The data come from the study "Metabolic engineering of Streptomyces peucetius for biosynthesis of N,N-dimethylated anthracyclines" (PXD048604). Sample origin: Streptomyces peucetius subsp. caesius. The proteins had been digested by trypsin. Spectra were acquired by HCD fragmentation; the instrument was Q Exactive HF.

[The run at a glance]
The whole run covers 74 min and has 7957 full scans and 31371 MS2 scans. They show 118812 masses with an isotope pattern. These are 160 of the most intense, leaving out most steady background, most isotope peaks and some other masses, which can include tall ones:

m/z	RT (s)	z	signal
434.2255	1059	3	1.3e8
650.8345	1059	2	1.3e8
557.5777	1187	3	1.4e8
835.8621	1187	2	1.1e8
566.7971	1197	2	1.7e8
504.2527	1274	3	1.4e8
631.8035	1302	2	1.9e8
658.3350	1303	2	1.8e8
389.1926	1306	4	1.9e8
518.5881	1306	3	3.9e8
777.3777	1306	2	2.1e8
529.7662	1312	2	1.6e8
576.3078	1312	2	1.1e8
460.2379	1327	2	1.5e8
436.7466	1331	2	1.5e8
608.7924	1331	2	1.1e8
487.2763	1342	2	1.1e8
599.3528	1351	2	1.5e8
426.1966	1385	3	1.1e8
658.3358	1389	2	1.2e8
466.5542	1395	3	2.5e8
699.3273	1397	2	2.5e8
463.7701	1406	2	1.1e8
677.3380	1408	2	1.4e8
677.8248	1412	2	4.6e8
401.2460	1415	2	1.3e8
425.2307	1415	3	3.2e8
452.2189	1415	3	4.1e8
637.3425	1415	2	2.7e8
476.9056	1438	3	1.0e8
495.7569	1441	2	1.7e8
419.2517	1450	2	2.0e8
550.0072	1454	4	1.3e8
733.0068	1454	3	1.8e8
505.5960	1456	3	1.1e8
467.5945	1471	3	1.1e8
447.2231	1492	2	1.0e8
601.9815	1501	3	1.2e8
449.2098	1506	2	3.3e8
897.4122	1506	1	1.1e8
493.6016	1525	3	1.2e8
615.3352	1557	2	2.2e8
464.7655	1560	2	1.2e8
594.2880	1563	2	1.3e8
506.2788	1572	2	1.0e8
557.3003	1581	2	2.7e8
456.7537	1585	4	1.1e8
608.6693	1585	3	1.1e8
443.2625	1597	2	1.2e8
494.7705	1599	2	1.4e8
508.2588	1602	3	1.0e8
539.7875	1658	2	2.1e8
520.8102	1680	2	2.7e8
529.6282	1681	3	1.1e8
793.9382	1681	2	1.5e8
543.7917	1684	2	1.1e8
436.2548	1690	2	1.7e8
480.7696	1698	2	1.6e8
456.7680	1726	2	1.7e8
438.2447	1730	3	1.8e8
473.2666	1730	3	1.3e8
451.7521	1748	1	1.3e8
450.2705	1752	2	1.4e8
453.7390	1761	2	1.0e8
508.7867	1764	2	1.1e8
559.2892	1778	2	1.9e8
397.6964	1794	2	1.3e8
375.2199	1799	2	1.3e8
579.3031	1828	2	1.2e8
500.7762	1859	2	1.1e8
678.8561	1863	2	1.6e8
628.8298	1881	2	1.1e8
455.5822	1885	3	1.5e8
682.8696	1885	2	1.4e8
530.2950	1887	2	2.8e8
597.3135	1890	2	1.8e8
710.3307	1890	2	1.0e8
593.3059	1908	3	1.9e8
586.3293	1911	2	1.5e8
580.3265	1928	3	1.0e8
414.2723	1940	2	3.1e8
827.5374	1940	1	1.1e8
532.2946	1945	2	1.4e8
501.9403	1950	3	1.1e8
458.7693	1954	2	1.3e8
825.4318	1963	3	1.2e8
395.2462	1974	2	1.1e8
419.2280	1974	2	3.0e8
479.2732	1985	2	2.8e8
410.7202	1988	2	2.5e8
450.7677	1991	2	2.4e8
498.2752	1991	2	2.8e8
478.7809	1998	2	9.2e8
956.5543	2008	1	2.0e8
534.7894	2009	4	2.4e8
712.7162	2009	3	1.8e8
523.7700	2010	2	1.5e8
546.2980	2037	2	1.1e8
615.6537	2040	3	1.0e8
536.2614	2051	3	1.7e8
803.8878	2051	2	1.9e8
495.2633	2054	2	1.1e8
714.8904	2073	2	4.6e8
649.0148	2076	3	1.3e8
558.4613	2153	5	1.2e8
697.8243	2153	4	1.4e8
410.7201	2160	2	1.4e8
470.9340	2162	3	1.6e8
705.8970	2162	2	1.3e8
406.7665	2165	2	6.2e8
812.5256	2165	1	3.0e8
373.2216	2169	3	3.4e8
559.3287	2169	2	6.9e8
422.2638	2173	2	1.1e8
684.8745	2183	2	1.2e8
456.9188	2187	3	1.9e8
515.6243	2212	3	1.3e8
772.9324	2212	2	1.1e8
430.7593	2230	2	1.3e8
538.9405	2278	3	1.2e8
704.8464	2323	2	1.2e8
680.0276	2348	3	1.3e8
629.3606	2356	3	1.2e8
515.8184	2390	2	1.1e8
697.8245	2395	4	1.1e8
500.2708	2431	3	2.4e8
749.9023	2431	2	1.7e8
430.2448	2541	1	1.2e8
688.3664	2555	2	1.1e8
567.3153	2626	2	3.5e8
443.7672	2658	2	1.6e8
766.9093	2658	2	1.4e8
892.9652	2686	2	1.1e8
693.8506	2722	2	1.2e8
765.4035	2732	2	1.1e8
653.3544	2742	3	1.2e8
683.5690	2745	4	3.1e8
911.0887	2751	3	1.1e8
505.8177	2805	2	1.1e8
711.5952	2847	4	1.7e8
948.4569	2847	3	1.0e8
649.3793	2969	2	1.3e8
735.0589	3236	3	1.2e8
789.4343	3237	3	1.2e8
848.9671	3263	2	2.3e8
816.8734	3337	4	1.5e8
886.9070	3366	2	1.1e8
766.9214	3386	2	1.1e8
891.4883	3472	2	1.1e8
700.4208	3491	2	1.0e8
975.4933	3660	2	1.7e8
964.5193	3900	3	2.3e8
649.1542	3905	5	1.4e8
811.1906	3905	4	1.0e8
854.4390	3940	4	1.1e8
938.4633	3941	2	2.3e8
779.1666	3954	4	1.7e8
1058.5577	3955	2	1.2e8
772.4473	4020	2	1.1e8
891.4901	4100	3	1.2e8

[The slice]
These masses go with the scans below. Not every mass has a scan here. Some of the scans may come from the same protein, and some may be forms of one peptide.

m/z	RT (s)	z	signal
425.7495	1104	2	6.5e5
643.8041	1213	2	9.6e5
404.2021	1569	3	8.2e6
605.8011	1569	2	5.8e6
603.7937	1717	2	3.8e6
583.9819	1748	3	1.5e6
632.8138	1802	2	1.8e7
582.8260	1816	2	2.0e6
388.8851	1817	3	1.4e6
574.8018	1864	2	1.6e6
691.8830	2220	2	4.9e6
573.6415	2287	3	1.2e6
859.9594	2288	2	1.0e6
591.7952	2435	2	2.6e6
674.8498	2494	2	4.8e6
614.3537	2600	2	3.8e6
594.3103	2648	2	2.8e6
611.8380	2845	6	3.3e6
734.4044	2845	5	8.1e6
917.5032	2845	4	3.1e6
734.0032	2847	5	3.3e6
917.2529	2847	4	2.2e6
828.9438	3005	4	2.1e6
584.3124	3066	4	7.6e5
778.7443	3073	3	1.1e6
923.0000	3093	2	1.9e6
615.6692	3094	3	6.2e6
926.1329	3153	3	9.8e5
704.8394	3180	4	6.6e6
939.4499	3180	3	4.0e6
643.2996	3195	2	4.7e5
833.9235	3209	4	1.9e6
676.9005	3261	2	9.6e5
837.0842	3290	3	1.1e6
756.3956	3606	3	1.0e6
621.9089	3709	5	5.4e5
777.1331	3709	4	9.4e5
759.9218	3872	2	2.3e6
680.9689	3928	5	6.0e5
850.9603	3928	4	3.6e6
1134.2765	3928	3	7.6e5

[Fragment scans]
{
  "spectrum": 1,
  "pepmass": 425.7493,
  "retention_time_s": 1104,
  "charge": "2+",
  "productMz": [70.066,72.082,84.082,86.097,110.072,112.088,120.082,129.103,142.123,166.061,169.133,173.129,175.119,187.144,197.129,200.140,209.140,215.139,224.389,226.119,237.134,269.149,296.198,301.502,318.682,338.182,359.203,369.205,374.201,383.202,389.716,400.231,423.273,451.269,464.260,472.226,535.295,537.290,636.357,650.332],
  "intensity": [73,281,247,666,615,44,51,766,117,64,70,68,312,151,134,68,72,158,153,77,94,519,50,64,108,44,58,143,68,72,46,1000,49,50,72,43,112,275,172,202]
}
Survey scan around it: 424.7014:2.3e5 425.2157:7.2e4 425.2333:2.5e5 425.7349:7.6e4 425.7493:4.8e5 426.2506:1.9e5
Best hit: LTVHPQR (very strong)
What each peak is: 400.231 (y3), 86.097 (L/I immonium), 110.072 (H immonium), 269.149 (y4++), 175.119 (y1), 72.082 (V immonium), 537.290 (y4), 636.357 (y5), 215.139 (b2), 187.144 (a2), 369.205 (y6++), 197.129 (b2-H2O), 318.682 (y5++), 237.134 (VH internal), 226.119 (PQ internal), 70.066 (P immonium), 209.140 (VH-CO internal), 383.202 (y3-NH3), 296.198 (b3-H2O), 451.269 (b4), 423.273 (a4), 112.088 (R-NH3 immonium), 338.182 (TVH internal)

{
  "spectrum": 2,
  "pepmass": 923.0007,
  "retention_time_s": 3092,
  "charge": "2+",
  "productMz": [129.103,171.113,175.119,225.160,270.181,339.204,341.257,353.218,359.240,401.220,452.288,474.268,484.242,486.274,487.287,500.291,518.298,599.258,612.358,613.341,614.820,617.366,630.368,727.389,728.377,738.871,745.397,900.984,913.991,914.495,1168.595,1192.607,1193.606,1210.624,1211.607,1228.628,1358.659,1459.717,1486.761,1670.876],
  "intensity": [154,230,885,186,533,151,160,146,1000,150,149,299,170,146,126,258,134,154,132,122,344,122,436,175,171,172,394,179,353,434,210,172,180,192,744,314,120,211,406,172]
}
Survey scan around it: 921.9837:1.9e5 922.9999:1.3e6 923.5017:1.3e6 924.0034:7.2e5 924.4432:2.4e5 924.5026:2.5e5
Best hit: IGVVTFPGTLDDRDALR (very strong)
What each peak is: 359.240 (y3), 175.119 (y1), 1211.607 (y11-NH3), 270.181 (b3), 630.368 (y5), 914.495 (p-H2O++ iso1), 1486.761 (b14), 745.397 (y6), 913.991 (p-H2O++), 614.820 (y11++), 1228.628 (y11), 474.268 (y4), 171.113 (b2), 1459.717 (y13-NH3), 1210.624 (y11-H2O), 727.389 (y6-H2O), 738.871 (y13++), 1670.876 (b16), 484.242 (PGTLD internal), 452.288 (b5-H2O), 612.358 (y5-H2O), 617.366 (b6), 613.341 (y5-NH3), 1358.659 (y12-NH3)

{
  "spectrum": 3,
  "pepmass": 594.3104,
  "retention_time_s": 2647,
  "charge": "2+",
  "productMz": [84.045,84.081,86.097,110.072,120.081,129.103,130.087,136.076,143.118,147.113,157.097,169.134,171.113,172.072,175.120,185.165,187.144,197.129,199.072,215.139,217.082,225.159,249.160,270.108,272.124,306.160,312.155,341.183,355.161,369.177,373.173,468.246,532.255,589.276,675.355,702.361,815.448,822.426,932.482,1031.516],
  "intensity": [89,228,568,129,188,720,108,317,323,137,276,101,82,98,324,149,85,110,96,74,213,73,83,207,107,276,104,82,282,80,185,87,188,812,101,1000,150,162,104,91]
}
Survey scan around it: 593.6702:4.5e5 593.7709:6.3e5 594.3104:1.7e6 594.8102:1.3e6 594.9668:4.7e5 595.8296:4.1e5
Best hit: GVDTILGPEMR (very strong)
What each peak is: 702.361 (y6), 589.276 (y5), 129.103 (a2), 86.097 (L/I immonium), 175.120 (y1), 143.118 (LG-CO internal), 355.161 (b4-H2O), 157.097 (b2), 306.160 (y2), 217.082 (DT internal), 532.255 (y4), 373.173 (b4), 815.448 (y7), 197.129 (TI-H2O internal), 272.124 (b3), 199.072 (DT-H2O internal), 1031.516 (y9), 84.045 (E-H2O immonium), 468.246 (b5-H2O), 187.144 (TI-CO internal), 171.113 (LG internal), 215.139 (TI internal)

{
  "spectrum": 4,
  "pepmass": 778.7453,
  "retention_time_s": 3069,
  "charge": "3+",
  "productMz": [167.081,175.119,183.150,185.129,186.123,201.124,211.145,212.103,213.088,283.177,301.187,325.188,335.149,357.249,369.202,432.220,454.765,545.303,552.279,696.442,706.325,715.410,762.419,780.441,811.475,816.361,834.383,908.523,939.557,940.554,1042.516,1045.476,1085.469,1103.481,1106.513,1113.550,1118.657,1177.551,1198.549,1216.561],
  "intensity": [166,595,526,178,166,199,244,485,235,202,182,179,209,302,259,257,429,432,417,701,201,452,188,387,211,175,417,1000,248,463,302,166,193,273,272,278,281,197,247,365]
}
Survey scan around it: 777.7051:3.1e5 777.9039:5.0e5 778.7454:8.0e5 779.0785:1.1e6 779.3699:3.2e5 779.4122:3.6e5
Best hit: LSYEGEHWTLPLPDGPGKPIK (strong)
What each peak is: 908.523 (y9), 696.442 (y7), 212.103 (GPG internal), 454.765 (y9++), 552.279 (PDGPGK internal), 1216.561 (b10), 357.249 (y3), 1118.657 (y11), 1103.481 (b9), 1198.549 (b10-H2O), 811.475 (y8), 283.177 (PGK internal), 201.124 (b2), 1085.469 (b9-H2O), 816.361 (b7)
Probably mixed in: MPSAVGYQPNLADEM[Oxidation]GLLQER/3 at m/z 779.04, with 175.119 (y1), 432.220 (y3), 545.303 (y4), 706.325 (b7), 715.410 (y6), 834.383 (b8), 1045.476 (b10), 1106.513 (y9), 1177.551 (y10)

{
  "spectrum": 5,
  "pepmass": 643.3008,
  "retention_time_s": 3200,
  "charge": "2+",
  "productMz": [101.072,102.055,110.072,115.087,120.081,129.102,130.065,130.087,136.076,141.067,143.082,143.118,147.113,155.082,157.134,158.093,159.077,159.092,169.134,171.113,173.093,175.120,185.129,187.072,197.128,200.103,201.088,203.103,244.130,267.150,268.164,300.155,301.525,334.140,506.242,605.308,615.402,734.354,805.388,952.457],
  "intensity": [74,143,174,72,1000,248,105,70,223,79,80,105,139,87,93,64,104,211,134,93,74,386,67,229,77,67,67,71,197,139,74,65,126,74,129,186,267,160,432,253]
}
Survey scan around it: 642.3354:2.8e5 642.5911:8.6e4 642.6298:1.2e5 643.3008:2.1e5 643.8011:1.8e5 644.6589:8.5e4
Best hit: GEFFAEVMAER (very strong)
What each peak is: 120.081 (F immonium), 805.388 (y7), 175.120 (y1), 952.457 (y8), 187.072 (b2), 605.308 (y5), 734.354 (y6), 102.055 (E immonium), 506.242 (y4), 159.077 (a2), 334.140 (b3), 173.093 (AE-CO internal), 201.088 (AE internal), 300.155 (AEV internal), 158.093 (y1-NH3)

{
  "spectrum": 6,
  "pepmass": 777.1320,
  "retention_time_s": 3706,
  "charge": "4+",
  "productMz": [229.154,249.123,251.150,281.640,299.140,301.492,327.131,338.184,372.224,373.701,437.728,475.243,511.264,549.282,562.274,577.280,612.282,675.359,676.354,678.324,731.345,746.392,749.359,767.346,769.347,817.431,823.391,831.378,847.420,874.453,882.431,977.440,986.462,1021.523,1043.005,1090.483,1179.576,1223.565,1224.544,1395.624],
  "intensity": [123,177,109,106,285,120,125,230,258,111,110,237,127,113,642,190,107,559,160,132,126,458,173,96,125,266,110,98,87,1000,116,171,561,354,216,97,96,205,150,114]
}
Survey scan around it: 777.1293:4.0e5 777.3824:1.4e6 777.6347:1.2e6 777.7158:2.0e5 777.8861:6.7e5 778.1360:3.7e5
Best hit: YYLHTAPEDLADRDPVDIFGAALSHYR (very strong)
What each peak is: 874.453 (y8), 562.274 (y4), 986.462 (b17++), 675.359 (y5), 746.392 (y6), 1021.523 (y9), 299.140 (a2), 817.431 (y7), 475.243 (y3), 338.184 (y2), 1043.005 (b18++), 577.280 (b4), 749.359 (b6), 977.440 (b17-H2O++), 678.324 (b5), 511.264 (y9++), 731.345 (b6-H2O), 327.131 (b2), 549.282 (a4), 373.701 (y6++), 437.728 (y8++), 251.150 (LH internal), 281.640 (y4++), 1090.483 (b9)

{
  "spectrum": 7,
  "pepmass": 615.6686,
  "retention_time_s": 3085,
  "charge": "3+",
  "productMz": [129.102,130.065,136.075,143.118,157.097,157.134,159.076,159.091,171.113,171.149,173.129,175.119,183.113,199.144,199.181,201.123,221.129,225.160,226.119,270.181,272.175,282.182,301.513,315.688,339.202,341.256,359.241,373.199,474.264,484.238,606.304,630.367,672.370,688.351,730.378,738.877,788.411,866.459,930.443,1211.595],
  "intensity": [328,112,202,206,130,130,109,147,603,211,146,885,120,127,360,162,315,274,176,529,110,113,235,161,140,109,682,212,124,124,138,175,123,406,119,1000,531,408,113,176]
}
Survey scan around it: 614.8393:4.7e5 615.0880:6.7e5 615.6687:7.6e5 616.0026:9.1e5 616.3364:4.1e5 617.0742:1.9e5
Same neutral mass as scan 2, in a different charge state and at about the same time. Recurring here: scan 2's b2, b3, y1, y3, y4, y5 and y13++.
Best hit: IGVVTFPGTLDDRDALR (very strong)
What each peak is: 738.877 (y13++), 175.119 (y1), 359.241 (y3), 171.113 (b2), 788.411 (y14++), 270.181 (b3), 866.459 (y16++), 688.351 (y12++), 129.102 (GV-CO internal), 373.199 (y6++), 171.149 (VV-CO internal), 143.118 (a2), 1211.595 (y11-NH3), 630.367 (y5), 201.123 (VT internal), 315.688 (y5++), 173.129 (VT-CO internal), 606.304 (y11-NH3++), 157.097 (GV internal), 199.144 (VV internal), 474.264 (y4), 484.238 (PGTLD internal), 183.113 (VT-H2O internal), 159.076 (GT internal)

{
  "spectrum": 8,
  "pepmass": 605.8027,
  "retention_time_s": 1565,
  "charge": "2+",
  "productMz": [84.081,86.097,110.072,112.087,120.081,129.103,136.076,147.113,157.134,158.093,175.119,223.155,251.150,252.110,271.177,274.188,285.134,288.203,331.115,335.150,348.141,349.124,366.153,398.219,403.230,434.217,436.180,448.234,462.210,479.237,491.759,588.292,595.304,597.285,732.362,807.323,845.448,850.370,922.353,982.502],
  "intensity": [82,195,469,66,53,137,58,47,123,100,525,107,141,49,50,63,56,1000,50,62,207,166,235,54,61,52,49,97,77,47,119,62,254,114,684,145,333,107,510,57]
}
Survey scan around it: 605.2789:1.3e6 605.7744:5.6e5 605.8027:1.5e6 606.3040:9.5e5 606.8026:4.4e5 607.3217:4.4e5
Best hit: NNHLHFIC[Carbamidomethyl]R (very strong)
What each peak is: 732.362 (y5), 175.119 (y1), 110.072 (H immonium), 845.448 (y6), 595.304 (y4), 366.153 (b3), 348.141 (b3-H2O), 86.097 (L/I immonium), 349.124 (b3-NH3), 251.150 (HL internal), 491.759 (y7++), 597.285 (p-NH3++), 223.155 (HL-CO internal), 158.093 (y1-NH3), 448.234 (y3), 462.210 (b4-NH3), 112.087 (R-NH3 immonium), 335.150 (y2), 982.502 (y7), 285.134 (HF internal), 398.219 (LHF internal), 120.081 (F immonium), 252.110 (NH internal), 479.237 (b4)

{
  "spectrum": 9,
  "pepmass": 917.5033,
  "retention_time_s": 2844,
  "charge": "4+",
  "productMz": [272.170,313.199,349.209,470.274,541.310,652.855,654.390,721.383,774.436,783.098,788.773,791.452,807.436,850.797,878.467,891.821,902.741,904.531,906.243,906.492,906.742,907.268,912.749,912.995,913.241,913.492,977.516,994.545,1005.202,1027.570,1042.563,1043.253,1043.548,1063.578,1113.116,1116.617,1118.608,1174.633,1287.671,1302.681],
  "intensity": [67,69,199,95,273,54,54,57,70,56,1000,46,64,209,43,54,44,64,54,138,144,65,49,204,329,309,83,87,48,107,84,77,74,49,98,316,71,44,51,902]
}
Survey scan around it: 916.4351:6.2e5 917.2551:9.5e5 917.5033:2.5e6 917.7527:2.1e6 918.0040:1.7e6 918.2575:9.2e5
Best hit: VGRIDLHLPDADGPRPAVVFVHGGPVPAEARPTPR selected as M+1 (strong)
What each peak is: 788.773 (y23+++), 1302.681 (b12), 913.241 (p-NH3++++ iso1), 1116.617 (b10), 913.492 (p-NH3++++ iso2), 541.310 (b5), 850.797 (y25+++), 912.995 (p-NH3++++), 349.209 (y6++), 1027.570 (y20++), 1113.116 (b21++), 470.274 (y4), 994.545 (y9), 1042.563 (y30+++), 977.516 (y9-NH3), 1118.608 (y32+++), 774.436 (b7-NH3), 313.199 (b3), 272.170 (y2), 904.531 (b8), 721.383 (y14++), 652.855 (y13++), 654.390 (b6), 1287.671 (y13-NH3), 1063.578 (b20++), 912.749 (p-H2O++++), 791.452 (b7)

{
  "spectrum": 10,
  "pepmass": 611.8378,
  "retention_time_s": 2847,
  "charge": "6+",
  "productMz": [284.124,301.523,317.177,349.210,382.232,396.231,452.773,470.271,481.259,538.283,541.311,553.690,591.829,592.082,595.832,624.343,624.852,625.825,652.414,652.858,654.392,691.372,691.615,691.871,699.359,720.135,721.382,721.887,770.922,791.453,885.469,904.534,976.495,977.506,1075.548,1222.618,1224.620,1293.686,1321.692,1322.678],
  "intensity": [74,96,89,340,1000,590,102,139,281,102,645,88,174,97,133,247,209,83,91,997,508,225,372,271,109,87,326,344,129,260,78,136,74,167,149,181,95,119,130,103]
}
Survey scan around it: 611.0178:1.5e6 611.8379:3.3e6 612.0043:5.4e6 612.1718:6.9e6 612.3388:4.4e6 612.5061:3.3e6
Best hit: VGRIDLHLPDADGPRPAVVFVHGGPVPAEARPTPR (strong)
What each peak is: 652.858 (y13++), 541.311 (b5), 396.231 (b7++), 654.392 (b6), 721.887 (y14++ iso1), 349.210 (y6++), 721.382 (y14++), 481.259 (y14+++), 791.453 (b7), 624.343 (y12++), 977.506 (y9-NH3), 470.271 (y4), 904.534 (b8), 595.832 (y11++), 770.922 (y15++), 452.773 (b8++), 538.283 (b15+++), 885.469 (y17-NH3++), 284.124 (PDA internal)

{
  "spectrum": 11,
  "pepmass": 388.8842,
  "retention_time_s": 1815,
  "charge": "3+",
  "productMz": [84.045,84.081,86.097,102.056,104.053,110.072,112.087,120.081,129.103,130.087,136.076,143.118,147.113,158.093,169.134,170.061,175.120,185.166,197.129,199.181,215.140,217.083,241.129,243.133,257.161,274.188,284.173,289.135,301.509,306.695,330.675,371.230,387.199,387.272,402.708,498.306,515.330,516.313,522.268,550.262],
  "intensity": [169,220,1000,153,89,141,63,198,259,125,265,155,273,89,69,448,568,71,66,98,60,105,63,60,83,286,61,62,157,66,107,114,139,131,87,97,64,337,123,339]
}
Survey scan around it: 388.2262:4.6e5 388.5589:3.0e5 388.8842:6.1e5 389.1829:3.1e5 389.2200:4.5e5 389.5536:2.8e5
Best hit: TREYVEIVR (very strong)
What each peak is: 86.097 (L/I immonium), 175.120 (y1), 550.262 (b4), 516.313 (y4), 274.188 (y2), 136.076 (Y immonium), 84.045 (E-H2O immonium), 102.056 (E immonium), 387.199 (b3), 387.272 (y3), 522.268 (a4), 498.306 (y4-H2O), 158.093 (y1-NH3), 257.161 (y2-NH3), 112.087 (R-NH3 immonium), 241.129 (b2-NH3), 215.140 (EI-CO internal), 243.133 (EI internal)

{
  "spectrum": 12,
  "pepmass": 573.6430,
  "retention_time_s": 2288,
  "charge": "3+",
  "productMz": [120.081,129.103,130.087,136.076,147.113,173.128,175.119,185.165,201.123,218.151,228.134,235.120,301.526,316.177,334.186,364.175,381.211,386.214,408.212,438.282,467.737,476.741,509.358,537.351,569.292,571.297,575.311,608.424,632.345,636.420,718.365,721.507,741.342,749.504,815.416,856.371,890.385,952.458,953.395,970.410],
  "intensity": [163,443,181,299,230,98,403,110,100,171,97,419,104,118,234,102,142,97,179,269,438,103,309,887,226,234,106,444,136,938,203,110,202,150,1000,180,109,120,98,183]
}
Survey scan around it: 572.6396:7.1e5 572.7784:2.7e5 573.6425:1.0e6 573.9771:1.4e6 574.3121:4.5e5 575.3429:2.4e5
Best hit: RPALVVLNDGDTSYAK (very strong)
What each peak is: 636.420 (b6), 537.351 (b5), 608.424 (a6), 129.103 (y1-H2O), 509.358 (a5), 136.076 (Y immonium), 438.282 (b4), 147.113 (y1), 569.292 (y5), 741.342 (y7), 970.410 (y9), 130.087 (y1-NH3), 856.371 (y8), 218.151 (y2), 749.504 (b7), 381.211 (y3), 721.507 (a7), 201.123 (y2-NH3), 953.395 (y9-NH3), 228.134 (LN internal)

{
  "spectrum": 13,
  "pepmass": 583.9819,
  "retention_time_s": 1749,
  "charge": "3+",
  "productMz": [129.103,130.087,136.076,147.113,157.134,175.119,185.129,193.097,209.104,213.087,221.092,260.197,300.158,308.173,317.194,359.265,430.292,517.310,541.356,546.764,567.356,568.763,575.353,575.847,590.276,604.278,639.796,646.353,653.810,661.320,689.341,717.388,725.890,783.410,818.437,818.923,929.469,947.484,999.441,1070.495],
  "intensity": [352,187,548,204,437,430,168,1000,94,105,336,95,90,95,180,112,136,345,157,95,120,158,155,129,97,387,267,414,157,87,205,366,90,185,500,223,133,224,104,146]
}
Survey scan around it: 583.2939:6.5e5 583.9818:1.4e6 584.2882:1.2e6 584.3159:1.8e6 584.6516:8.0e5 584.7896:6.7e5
Best hit: LADAQRDGDQIHAVIK (very strong)
What each peak is: 157.134 (a2), 717.388 (y13-NH3++), 129.103 (y1-H2O), 818.923 (y15++), 147.113 (y1), 130.087 (y1-NH3), 783.410 (y14++), 185.129 (b2), 1070.495 (b10), 567.356 (y5), 359.265 (y3), 308.173 (HAV internal), 260.197 (y2), 725.890 (y13++), 300.158 (b3)

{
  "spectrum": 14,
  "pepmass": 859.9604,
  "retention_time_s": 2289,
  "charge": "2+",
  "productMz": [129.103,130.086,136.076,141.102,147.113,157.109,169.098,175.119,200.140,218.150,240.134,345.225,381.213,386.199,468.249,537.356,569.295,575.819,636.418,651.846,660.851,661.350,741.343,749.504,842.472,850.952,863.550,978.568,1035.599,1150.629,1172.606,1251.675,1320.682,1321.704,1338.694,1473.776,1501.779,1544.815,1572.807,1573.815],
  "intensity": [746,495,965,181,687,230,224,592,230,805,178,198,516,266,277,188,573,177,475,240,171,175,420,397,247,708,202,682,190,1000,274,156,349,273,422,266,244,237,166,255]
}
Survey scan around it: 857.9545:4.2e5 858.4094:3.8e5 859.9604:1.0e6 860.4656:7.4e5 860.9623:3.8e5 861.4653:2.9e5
The same neutral mass as scan 12, in a different charge state and at about the same time. The peaks in common include that scan's b5, b6, b7, y1, y2, y3, y5 and y7.
Best hit: RPALVVLNDGDTSYAK (very strong)
What each peak is: 1150.629 (b11), 136.076 (Y immonium), 218.150 (y2), 129.103 (y1-H2O), 850.952 (p-H2O++), 147.113 (y1), 978.568 (b9), 569.295 (y5), 381.213 (y3), 130.086 (y1-NH3), 636.418 (b6), 1338.694 (b13), 741.343 (y7), 749.504 (b7), 1320.682 (b13-H2O), 468.249 (y4), 1473.776 (a14), 1573.815 (b15 iso1), 1501.779 (b14), 1544.815 (y15-H2O), 200.140 (y2-H2O), 169.098 (PA internal), 863.550 (b8), 1035.599 (b10), 537.356 (b5), 141.102 (PA-CO internal), 575.819 (b11++), 661.350 (b13-NH3++), 660.851 (b13-H2O++), 1572.807 (b15), 1251.675 (b12)

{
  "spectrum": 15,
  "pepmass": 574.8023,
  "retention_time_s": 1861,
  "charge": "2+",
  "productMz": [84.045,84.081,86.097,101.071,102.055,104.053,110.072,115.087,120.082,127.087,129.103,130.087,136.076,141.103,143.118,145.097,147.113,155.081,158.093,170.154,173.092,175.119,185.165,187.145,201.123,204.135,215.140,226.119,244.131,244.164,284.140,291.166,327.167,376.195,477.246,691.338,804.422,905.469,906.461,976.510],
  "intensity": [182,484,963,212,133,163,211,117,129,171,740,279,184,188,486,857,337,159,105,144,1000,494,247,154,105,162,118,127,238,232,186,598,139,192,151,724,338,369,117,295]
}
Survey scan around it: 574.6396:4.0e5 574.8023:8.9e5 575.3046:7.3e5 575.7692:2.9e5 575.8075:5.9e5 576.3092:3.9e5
Best hit: TAATLDSLSGGR (very strong)
What each peak is: 173.092 (b2), 86.097 (L/I immonium), 145.097 (a2), 691.338 (y7), 175.119 (y1), 905.469 (y9), 804.422 (y8), 976.510 (y10), 244.131 (b3), 376.195 (y4), 155.081 (b2-H2O), 187.145 (TL-CO internal), 327.167 (b4-H2O), 226.119 (b3-H2O), 215.140 (TL internal), 201.123 (SL internal), 158.093 (y1-NH3)

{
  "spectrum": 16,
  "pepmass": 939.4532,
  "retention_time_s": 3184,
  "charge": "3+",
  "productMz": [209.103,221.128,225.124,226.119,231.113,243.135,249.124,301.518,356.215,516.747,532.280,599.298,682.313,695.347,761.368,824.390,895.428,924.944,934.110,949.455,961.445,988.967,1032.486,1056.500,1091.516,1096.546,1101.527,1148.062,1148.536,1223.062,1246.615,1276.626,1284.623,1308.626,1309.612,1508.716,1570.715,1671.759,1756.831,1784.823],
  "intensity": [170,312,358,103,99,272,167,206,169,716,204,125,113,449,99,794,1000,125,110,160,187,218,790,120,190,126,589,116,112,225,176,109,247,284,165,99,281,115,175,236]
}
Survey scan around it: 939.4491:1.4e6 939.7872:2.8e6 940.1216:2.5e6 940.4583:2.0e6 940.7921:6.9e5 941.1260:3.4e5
Best hit: FTGSEIASRFPDFDTIHAEYTGQRA (very strong)
What each peak is: 895.428 (y8), 824.390 (y7), 1032.486 (y9), 516.747 (y9++), 695.347 (y6), 225.124 (EI-H2O internal), 221.128 (a2), 1308.626 (b12), 1570.715 (b14), 243.135 (EI internal), 1284.623 (y23++), 532.280 (y5), 1091.516 (y19++), 961.445 (b17++), 1246.615 (y11), 209.103 (HA internal), 249.124 (b2), 1096.546 (b10), 1148.062 (y20++), 1671.759 (b15), 1508.716 (y13), 231.113 (b2-H2O)

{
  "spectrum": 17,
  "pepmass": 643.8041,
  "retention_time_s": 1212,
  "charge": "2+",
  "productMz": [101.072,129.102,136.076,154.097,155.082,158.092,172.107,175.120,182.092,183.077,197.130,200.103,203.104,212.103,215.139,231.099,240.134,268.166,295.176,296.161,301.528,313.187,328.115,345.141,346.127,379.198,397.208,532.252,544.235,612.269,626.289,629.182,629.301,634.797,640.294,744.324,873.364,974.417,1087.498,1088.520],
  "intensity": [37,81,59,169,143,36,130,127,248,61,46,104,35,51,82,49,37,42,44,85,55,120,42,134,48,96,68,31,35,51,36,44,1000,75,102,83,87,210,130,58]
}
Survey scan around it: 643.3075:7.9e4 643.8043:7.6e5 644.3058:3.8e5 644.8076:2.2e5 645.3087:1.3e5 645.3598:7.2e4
Best hit: QALTEDPNNER (very strong)
What each peak is: 629.301 (y5), 182.092 (b2-H2O), 974.417 (y8), 1087.498 (y9), 172.107 (a2), 175.120 (y1), 313.187 (b3), 200.103 (b2), 640.294 (b6-H2O), 873.364 (y7), 296.161 (b3-NH3), 744.324 (y6), 215.139 (LT internal), 634.797 (p-H2O++), 397.208 (b4-NH3), 183.077 (b2-NH3), 612.269 (y5-NH3), 212.103 (PN internal), 231.099 (TE internal), 346.127 (TED internal), 197.130 (LT-H2O internal), 295.176 (b3-H2O), 328.115 (TED-H2O internal), 101.072 (a1), 158.092 (y1-NH3), 203.104 (TE-CO internal), 532.252 (y4)

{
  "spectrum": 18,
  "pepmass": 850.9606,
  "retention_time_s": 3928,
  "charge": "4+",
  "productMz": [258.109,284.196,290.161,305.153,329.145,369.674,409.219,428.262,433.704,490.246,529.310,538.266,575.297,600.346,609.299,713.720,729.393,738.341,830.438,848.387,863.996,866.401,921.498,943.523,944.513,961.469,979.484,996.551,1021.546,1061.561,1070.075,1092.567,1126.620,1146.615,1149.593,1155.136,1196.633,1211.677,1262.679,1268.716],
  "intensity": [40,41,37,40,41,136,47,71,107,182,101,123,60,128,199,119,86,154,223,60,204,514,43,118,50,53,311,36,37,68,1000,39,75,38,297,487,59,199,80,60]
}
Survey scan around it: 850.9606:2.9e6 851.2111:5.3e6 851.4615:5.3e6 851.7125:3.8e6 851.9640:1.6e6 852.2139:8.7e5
Best hit: HSLAEAEQLLGLPAEDVRELTGKLTEATGPVR (very strong)
What each peak is: 1070.075 (y20++), 866.401 (b8), 1155.136 (y22++), 979.484 (b9), 1149.593 (b11), 830.438 (y8), 863.996 (y16++), 1211.677 (y23++), 609.299 (b6), 490.246 (b9++), 738.341 (b7), 369.674 (b7++), 600.346 (y6), 538.266 (b5), 713.720 (y20+++), 943.523 (y9), 433.704 (b8++), 529.310 (y5), 729.393 (y7), 1262.679 (b12), 1126.620 (y21++), 428.262 (y4), 1061.561 (y20-NH3++), 575.297 (b11++), 848.387 (b8-H2O), 961.469 (b9-H2O), 409.219 (b4), 921.498 (y17++), 329.145 (AEQ internal), 284.196 (LLG internal), 258.109 (EQ internal), 305.153 (b6++), 1092.567 (b10), 1146.615 (y22-NH3++), 1021.546 (y19++)

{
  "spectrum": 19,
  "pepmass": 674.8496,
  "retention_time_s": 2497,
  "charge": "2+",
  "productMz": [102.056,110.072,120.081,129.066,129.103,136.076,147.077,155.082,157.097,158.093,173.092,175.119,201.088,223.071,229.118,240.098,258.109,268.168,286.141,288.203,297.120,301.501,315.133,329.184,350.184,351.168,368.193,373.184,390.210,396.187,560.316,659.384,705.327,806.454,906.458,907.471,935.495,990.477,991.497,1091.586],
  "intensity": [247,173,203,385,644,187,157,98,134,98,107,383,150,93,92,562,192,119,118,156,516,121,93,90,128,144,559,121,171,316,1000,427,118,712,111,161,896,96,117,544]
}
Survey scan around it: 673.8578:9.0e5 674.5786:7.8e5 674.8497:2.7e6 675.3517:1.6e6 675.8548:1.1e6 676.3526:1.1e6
Best hit: EQGVEFVGINTR (very strong)
What each peak is: 560.316 (y5), 935.495 (y8), 806.454 (y7), 129.103 (GV-CO internal), 240.098 (b2-H2O), 1091.586 (y10), 297.120 (b3-H2O), 659.384 (y6), 175.119 (y1), 396.187 (b4-H2O), 102.056 (a1), 120.081 (F immonium), 258.109 (b2), 390.210 (y3), 157.097 (GV internal), 373.184 (y3-NH3), 286.141 (GVE internal), 158.093 (y1-NH3), 315.133 (b3), 229.118 (VE internal), 329.184 (INT internal)

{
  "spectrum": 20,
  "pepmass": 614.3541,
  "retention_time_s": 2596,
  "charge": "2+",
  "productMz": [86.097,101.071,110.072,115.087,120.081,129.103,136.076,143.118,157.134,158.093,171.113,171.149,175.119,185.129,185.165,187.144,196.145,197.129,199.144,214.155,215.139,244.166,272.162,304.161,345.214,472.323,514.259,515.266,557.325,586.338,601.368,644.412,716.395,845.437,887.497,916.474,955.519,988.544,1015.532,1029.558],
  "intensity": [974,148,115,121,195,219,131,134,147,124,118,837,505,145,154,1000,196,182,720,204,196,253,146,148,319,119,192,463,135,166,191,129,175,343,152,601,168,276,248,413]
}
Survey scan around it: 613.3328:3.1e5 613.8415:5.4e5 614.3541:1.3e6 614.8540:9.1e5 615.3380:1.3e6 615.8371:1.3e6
Best hit: VVIAEDEALIR (very strong)
What each peak is: 86.097 (L/I immonium), 171.149 (a2), 199.144 (b2), 916.474 (y8), 175.119 (y1), 1029.558 (y9), 845.437 (y7), 601.368 (y5), 716.395 (y6), 157.134 (IA-CO internal), 185.129 (IA internal), 158.093 (y1-NH3), 472.323 (y4)

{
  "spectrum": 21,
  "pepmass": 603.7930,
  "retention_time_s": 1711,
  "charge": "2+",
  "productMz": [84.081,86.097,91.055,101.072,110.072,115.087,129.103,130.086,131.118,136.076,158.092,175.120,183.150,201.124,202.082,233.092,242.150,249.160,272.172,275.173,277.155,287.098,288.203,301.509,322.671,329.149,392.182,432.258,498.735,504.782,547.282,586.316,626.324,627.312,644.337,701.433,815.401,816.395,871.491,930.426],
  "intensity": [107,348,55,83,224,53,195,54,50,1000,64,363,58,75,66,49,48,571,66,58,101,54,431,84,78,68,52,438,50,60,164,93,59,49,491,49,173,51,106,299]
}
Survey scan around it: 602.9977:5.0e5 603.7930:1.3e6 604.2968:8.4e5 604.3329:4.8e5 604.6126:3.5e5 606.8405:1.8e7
Best hit: YLDGNPN[Deamidated]GSLR (very strong)
What each peak is: 136.076 (Y immonium), 249.160 (a2), 644.337 (y6), 432.258 (y4), 288.203 (y2), 175.120 (y1), 86.097 (L/I immonium), 930.426 (y9), 815.401 (y8), 547.282 (y5), 277.155 (b2), 322.671 (y6++), 201.124 (SL internal), 158.092 (y1-NH3), 626.324 (y6-H2O), 287.098 (DGN internal), 392.182 (b3), 627.312 (y6-NH3)

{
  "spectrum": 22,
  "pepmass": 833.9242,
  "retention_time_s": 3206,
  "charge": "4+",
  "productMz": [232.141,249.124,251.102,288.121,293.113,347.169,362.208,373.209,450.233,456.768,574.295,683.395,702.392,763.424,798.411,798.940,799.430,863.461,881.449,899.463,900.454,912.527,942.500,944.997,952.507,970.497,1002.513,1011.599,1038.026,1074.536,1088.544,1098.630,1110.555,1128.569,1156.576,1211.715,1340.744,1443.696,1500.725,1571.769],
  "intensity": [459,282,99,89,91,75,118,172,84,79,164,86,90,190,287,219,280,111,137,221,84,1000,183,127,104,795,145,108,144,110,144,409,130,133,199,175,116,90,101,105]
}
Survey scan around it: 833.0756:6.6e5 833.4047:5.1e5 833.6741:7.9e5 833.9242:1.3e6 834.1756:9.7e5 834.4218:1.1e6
Best hit: LRVENADTAWTADYEAGQEISVPLKNIDGR selected as M+1 (very strong)
What each peak is: 912.527 (y8), 970.497 (b9), 232.141 (y2), 1098.630 (y10), 798.411 (b7), 899.463 (b8), 798.940 (y15++), 1156.576 (b10), 763.424 (y14++), 942.500 (a9), 1211.715 (y11), 574.295 (y5), 1002.513 (y18++), 1088.544 (y20++), 1038.026 (y19++), 881.449 (b8-H2O), 944.997 (y17++), 1340.744 (y12), 863.461 (y16++), 1011.599 (y9), 293.113 (YE internal), 1443.696 (b13), 702.392 (y6), 288.121 (ADT internal), 450.233 (b8++), 456.768 (y8++), 347.169 (y3)

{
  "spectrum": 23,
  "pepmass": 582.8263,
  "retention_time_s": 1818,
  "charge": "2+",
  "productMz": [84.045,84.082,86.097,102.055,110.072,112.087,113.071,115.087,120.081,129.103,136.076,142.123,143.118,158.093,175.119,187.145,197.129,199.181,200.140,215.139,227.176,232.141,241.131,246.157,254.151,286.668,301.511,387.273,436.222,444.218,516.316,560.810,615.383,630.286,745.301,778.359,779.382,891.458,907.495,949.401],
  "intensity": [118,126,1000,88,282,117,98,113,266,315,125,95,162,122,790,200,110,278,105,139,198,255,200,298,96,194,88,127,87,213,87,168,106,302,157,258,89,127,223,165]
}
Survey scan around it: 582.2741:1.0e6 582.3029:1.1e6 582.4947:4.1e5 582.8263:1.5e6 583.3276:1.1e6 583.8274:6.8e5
The same neutral mass as scan 11, in a different charge state and at about the same time. Recurring here: scan 11's y1, y3 and y4.
Best hit: TREYVEIVR (very strong)
What each peak is: 86.097 (L/I immonium), 175.119 (y1), 907.495 (y7), 241.131 (b2-NH3), 387.273 (y3), 891.458 (b7), 136.076 (Y immonium), 158.093 (y1-NH3), 84.045 (E-H2O immonium), 112.087 (R-NH3 immonium), 615.383 (y5), 102.055 (E immonium), 516.316 (y4)

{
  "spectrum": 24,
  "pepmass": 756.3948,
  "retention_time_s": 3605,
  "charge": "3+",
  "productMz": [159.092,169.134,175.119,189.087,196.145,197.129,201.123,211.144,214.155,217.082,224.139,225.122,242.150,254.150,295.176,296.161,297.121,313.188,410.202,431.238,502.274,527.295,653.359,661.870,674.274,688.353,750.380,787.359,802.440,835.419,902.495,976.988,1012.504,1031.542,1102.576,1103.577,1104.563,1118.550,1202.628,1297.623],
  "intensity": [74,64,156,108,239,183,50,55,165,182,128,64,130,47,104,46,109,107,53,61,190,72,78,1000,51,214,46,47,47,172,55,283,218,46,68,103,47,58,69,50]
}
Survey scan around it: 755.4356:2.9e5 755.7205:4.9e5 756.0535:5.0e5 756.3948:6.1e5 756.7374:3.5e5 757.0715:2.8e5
Best hit: SELSALQTDPPQWLQELRR (weak)
What each peak is: 661.870 (y10++), 217.082 (b2), 175.119 (y1), 189.087 (a2), 313.188 (ALQ internal), 653.359 (y10-NH3++), 159.092 (W immonium), 527.295 (QELR internal), 750.380 (p-H2O+++)

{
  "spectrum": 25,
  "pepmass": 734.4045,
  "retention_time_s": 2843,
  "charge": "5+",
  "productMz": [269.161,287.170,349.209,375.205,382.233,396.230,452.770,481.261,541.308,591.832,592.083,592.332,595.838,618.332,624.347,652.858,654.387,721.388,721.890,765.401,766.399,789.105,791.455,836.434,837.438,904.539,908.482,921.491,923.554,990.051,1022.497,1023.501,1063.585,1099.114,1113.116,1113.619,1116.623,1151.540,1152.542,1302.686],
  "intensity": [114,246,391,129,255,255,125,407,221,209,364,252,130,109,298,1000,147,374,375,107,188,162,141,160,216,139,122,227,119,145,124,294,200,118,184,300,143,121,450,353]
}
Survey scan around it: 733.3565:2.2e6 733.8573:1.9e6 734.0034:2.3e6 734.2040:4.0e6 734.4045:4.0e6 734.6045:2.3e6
Best hit: VGRIDLHLPDADGPRPAVVFVHGGPVPAEARPTPR selected as M+2 (strong)
What each peak is: 652.858 (y13++), 481.261 (y14+++), 349.209 (y6++), 721.890 (y14++ iso1), 721.388 (y14++), 1302.686 (b12), 1113.619 (b21++ iso1), 624.347 (y12++), 396.230 (b7++), 921.491 (y27+++), 541.308 (b5), 1063.585 (b20++), 1113.116 (b21++), 990.051 (b19++), 1116.623 (b10), 791.455 (b7), 904.539 (b8), 595.838 (y11++), 452.770 (b8++)

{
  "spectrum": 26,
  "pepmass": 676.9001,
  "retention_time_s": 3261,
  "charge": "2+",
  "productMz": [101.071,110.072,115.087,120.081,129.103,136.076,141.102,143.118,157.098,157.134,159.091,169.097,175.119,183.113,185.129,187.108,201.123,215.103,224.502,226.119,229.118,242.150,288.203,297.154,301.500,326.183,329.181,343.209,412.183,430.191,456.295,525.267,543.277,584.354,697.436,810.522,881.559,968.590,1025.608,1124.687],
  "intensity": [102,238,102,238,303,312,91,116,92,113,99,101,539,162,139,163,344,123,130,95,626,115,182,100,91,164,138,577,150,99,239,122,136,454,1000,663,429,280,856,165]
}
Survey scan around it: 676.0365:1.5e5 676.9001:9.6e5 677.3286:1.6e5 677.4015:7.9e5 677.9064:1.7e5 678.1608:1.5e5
Best hit: IDVGSAILQIPAR (very strong)
What each peak is: 697.436 (y6), 1025.608 (y10), 810.522 (y7), 229.118 (b2), 343.209 (y3), 175.119 (y1), 584.354 (y5), 881.559 (y8), 201.123 (a2), 129.103 (VG-CO internal), 968.590 (y9), 456.295 (y4), 1124.687 (y11), 326.183 (y3-NH3), 187.108 (DV-CO internal), 185.129 (AI internal), 329.181 (GSAI internal), 543.277 (b6), 215.103 (DV internal), 525.267 (b6-H2O), 242.150 (LQ internal), 157.134 (AI-CO internal), 101.071 (Q immonium), 169.097 (PA internal), 157.098 (VG internal), 141.102 (PA-CO internal)

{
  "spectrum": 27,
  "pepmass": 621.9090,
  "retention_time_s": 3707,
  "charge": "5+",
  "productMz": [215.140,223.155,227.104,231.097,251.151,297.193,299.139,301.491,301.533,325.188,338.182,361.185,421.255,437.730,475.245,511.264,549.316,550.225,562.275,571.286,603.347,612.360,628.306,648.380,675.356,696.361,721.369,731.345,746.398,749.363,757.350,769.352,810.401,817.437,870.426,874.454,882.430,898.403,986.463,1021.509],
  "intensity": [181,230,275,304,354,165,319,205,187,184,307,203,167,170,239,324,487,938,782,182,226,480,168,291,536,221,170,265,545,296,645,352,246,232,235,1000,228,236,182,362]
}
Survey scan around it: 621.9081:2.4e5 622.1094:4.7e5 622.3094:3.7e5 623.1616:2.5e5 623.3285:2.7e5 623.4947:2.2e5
The same neutral mass as scan 6, in a different charge state and at about the same time. The peaks in common include scan 6's y4, y5, y6, y7, y8, y8++, y9 and y9++.
Best hit: YYLHTAPEDLADRDPVDIFGAALSHYR (strong)
What each peak is: 874.454 (y8), 562.275 (y4), 746.398 (y6), 675.356 (y5), 1021.509 (y9), 251.151 (LH internal), 511.264 (y9++), 299.139 (a2), 338.182 (y2), 749.363 (b6), 227.104 (PE internal), 731.345 (b6-H2O), 475.245 (y3), 817.437 (y7), 223.155 (LH-CO internal), 986.463 (b17++), 721.369 (a6), 437.730 (y8++)

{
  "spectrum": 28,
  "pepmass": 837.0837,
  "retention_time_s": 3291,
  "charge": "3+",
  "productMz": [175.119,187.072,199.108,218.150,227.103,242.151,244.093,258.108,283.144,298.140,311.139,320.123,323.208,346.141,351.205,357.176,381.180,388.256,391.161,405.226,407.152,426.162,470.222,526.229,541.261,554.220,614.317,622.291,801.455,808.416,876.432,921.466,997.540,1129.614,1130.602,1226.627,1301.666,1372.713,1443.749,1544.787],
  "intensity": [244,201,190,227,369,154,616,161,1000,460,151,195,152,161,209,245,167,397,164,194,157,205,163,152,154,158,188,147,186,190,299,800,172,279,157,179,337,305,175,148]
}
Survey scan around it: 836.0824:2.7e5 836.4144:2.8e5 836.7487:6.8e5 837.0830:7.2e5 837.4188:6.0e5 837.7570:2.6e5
Best hit: no peptide assigned

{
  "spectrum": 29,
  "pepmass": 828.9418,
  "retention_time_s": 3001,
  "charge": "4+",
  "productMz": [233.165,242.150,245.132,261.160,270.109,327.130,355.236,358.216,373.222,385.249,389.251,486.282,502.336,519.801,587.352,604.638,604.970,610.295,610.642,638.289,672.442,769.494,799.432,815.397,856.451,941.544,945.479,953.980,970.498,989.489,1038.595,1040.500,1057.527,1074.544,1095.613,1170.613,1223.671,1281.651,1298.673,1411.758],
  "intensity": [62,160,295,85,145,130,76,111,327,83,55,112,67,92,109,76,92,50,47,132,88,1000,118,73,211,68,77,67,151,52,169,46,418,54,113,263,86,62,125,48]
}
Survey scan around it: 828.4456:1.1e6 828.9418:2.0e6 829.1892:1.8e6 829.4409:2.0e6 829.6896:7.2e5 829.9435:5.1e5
Best hit: PTTSNHPPLPAHGQGHVTFLGAGPGDPGLLTLR (strong)
What each peak is: 769.494 (y7), 1038.595 (y10), 242.150 (LGA internal), 270.109 (PGD internal), 638.289 (b6), 327.130 (GPGD internal), 1095.613 (y11), 519.801 (y10++), 672.442 (y6), 1223.671 (y13), 385.249 (y7++), 945.479 (b9), 815.397 (b16++), 941.544 (y9), 502.336 (y4), 389.251 (y3), 610.295 (a6), 610.642 (b18+++)

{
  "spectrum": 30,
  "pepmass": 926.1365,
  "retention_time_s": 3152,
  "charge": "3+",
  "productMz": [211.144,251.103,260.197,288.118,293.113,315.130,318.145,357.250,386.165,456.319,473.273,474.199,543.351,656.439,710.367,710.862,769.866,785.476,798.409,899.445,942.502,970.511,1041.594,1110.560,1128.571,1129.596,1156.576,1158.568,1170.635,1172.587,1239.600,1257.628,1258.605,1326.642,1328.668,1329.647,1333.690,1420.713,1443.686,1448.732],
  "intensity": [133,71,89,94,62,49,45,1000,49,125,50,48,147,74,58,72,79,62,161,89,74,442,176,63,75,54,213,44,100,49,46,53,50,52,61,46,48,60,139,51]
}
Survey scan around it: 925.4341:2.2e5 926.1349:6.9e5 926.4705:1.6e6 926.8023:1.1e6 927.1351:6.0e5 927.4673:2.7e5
Best hit: LRVENADTAWTADYEAGQEISVPLK (very strong)
What each peak is: 357.250 (y3), 970.511 (b9), 1156.576 (b10), 1041.594 (y10), 798.409 (b7), 543.351 (y5), 1443.686 (b13), 211.144 (PL internal), 456.319 (y4), 1170.635 (y11), 288.118 (ADT internal), 260.197 (y2), 656.439 (y6), 942.502 (a9), 293.113 (YE internal), 785.476 (y7), 1328.668 (b12), 1257.628 (b11), 1448.732 (y13), 386.165 (EAGQ internal), 315.130 (ENA internal), 474.199 (DTAW internal), 1333.690 (y12), 1239.600 (b11-H2O)

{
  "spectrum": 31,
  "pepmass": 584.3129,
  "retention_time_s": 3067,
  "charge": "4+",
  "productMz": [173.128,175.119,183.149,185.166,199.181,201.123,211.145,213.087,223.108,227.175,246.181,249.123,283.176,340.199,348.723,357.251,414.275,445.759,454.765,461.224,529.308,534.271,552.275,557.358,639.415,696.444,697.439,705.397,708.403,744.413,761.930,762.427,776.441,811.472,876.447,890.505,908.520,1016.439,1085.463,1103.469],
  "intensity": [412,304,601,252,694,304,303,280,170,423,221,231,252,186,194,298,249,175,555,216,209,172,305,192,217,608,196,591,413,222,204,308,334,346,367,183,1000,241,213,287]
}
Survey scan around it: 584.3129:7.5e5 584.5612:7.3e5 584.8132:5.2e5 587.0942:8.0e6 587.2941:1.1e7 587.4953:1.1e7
The same neutral mass as scan 4, at another charge and at about the same time. Recurring here: that scan's b2, b9, y3, y7, y8, y9 and y9++.
Best hit: LSYEGEHWTLPLPDGPGKPIK (strong)
What each peak is: 908.520 (y9), 696.444 (y7), 454.765 (y9++), 173.128 (a2), 811.472 (y8), 552.275 (PDGPGK internal), 201.123 (b2), 357.251 (y3), 1103.469 (b9), 283.176 (PGK internal), 639.415 (y6), 1085.463 (b9-H2O), 348.723 (y7++), 340.199 (GPGK internal), 890.505 (y9-H2O), 445.759 (y9-H2O++)

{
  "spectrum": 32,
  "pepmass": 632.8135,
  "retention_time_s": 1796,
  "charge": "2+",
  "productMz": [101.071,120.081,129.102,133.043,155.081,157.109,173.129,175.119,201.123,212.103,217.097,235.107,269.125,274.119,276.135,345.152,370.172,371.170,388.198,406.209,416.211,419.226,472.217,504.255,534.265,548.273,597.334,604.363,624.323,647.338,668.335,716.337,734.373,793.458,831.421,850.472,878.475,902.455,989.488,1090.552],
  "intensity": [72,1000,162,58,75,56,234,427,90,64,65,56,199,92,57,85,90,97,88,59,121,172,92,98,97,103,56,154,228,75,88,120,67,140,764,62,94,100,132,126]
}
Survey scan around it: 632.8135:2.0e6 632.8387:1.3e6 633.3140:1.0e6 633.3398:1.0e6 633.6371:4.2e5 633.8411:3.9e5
Best hit: AGFSAPSVEGQSK (very strong)
What each peak is: 120.081 (F immonium), 831.421 (y8), 419.226 (y4), 129.102 (y1-H2O), 989.488 (y10), 416.211 (y8++), 548.273 (y5), 902.455 (y9), 345.152 (b4-H2O), 647.338 (y6), 101.071 (a2), 734.373 (y7), 217.097 (FS-H2O internal), 276.135 (b3), 235.107 (FS internal)

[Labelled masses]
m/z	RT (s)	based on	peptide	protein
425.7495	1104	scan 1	LTVHPQR	LLM class F420-dependent oxidoreductase (A0ABY6I5U7)
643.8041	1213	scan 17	QALTEDPNNER	-
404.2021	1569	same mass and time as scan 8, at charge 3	NNHLHFIC[Carbamidomethyl]R	purQ
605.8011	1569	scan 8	NNHLHFIC[Carbamidomethyl]R	purQ
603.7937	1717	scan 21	YLDGNPN[Deamidated]GSLR	purQ
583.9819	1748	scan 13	LADAQRDGDQIHAVIK	-
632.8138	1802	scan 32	AGFSAPSVEGQSK	-
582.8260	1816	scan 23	TREYVEIVR	LLM class F420-dependent oxidoreductase (A0ABY6I5U7)
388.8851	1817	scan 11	TREYVEIVR	LLM class F420-dependent oxidoreductase (A0ABY6I5U7)
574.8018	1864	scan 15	TAATLDSLSGGR	LLM class F420-dependent oxidoreductase (A0ABY6I5U7)
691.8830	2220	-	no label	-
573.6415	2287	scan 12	RPALVVLNDGDTSYAK	-
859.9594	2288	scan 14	RPALVVLNDGDTSYAK	-
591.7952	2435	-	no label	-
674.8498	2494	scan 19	EQGVEFVGINTR	-
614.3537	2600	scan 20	VVIAEDEALIR	Response regulator (A0ABY6I3J7)
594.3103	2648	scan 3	GVDTILGPEMR	-
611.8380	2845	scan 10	VGRIDLHLPDADGPRPAVVFVHGGPVPAEARPTPR	-
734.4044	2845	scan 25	VGRIDLHLPDADGPRPAVVFVHGGPVPAEARPTPR selected as M+2	-
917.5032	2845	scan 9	VGRIDLHLPDADGPRPAVVFVHGGPVPAEARPTPR selected as M+1	-
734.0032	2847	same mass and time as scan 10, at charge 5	VGRIDLHLPDADGPRPAVVFVHGGPVPAEARPTPR	-
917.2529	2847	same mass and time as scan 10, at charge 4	VGRIDLHLPDADGPRPAVVFVHGGPVPAEARPTPR	-
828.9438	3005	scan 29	PTTSNHPPLPAHGQGHVTFLGAGPGDPGLLTLR	-
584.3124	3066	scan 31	LSYEGEHWTLPLPDGPGKPIK	LLM class F420-dependent oxidoreductase (A0ABY6I5U7)
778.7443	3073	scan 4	LSYEGEHWTLPLPDGPGKPIK	LLM class F420-dependent oxidoreductase (A0ABY6I5U7)
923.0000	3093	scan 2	IGVVTFPGTLDDRDALR	purQ
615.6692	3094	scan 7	IGVVTFPGTLDDRDALR	purQ
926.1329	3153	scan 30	LRVENADTAWTADYEAGQEISVPLK	purQ
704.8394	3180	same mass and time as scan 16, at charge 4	FTGSEIASRFPDFDTIHAEYTGQRA	-
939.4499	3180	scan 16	FTGSEIASRFPDFDTIHAEYTGQRA	-
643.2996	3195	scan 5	GEFFAEVMAER	-
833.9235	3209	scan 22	LRVENADTAWTADYEAGQEISVPLKNIDGR selected as M+1	purQ
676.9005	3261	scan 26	IDVGSAILQIPAR	LLM class F420-dependent oxidoreductase (A0ABY6I5U7)
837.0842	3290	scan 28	no label	-
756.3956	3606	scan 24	SELSALQTDPPQWLQELRR (uncertain)	-
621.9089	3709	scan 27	YYLHTAPEDLADRDPVDIFGAALSHYR	-
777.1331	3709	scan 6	YYLHTAPEDLADRDPVDIFGAALSHYR	-
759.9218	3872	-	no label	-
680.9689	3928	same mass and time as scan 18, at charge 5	HSLAEAEQLLGLPAEDVRELTGKLTEATGPVR	-
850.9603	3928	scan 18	HSLAEAEQLLGLPAEDVRELTGKLTEATGPVR	-
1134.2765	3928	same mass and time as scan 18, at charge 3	HSLAEAEQLLGLPAEDVRELTGKLTEATGPVR	-

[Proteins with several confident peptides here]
- Scans 1, 4, 11, 15, 23, 26 and 31: 5 peptides of LLM class F420-dependent oxidoreductase (OGH68_07025, A0ABY6I5U7). These scans cover residues 57-69, 77-88, 116-124 and 132-159 of its 349 residues.
- Scans 2, 7, 8, 21, 22 and 30: 5 peptides of Phosphoribosylformylglycinamidine synthase subunit PurQ (purQ, A0ABY6I7X8). These scans cover residues 5-21, 106-114, 118-147 and 168-178 of its 226 residues.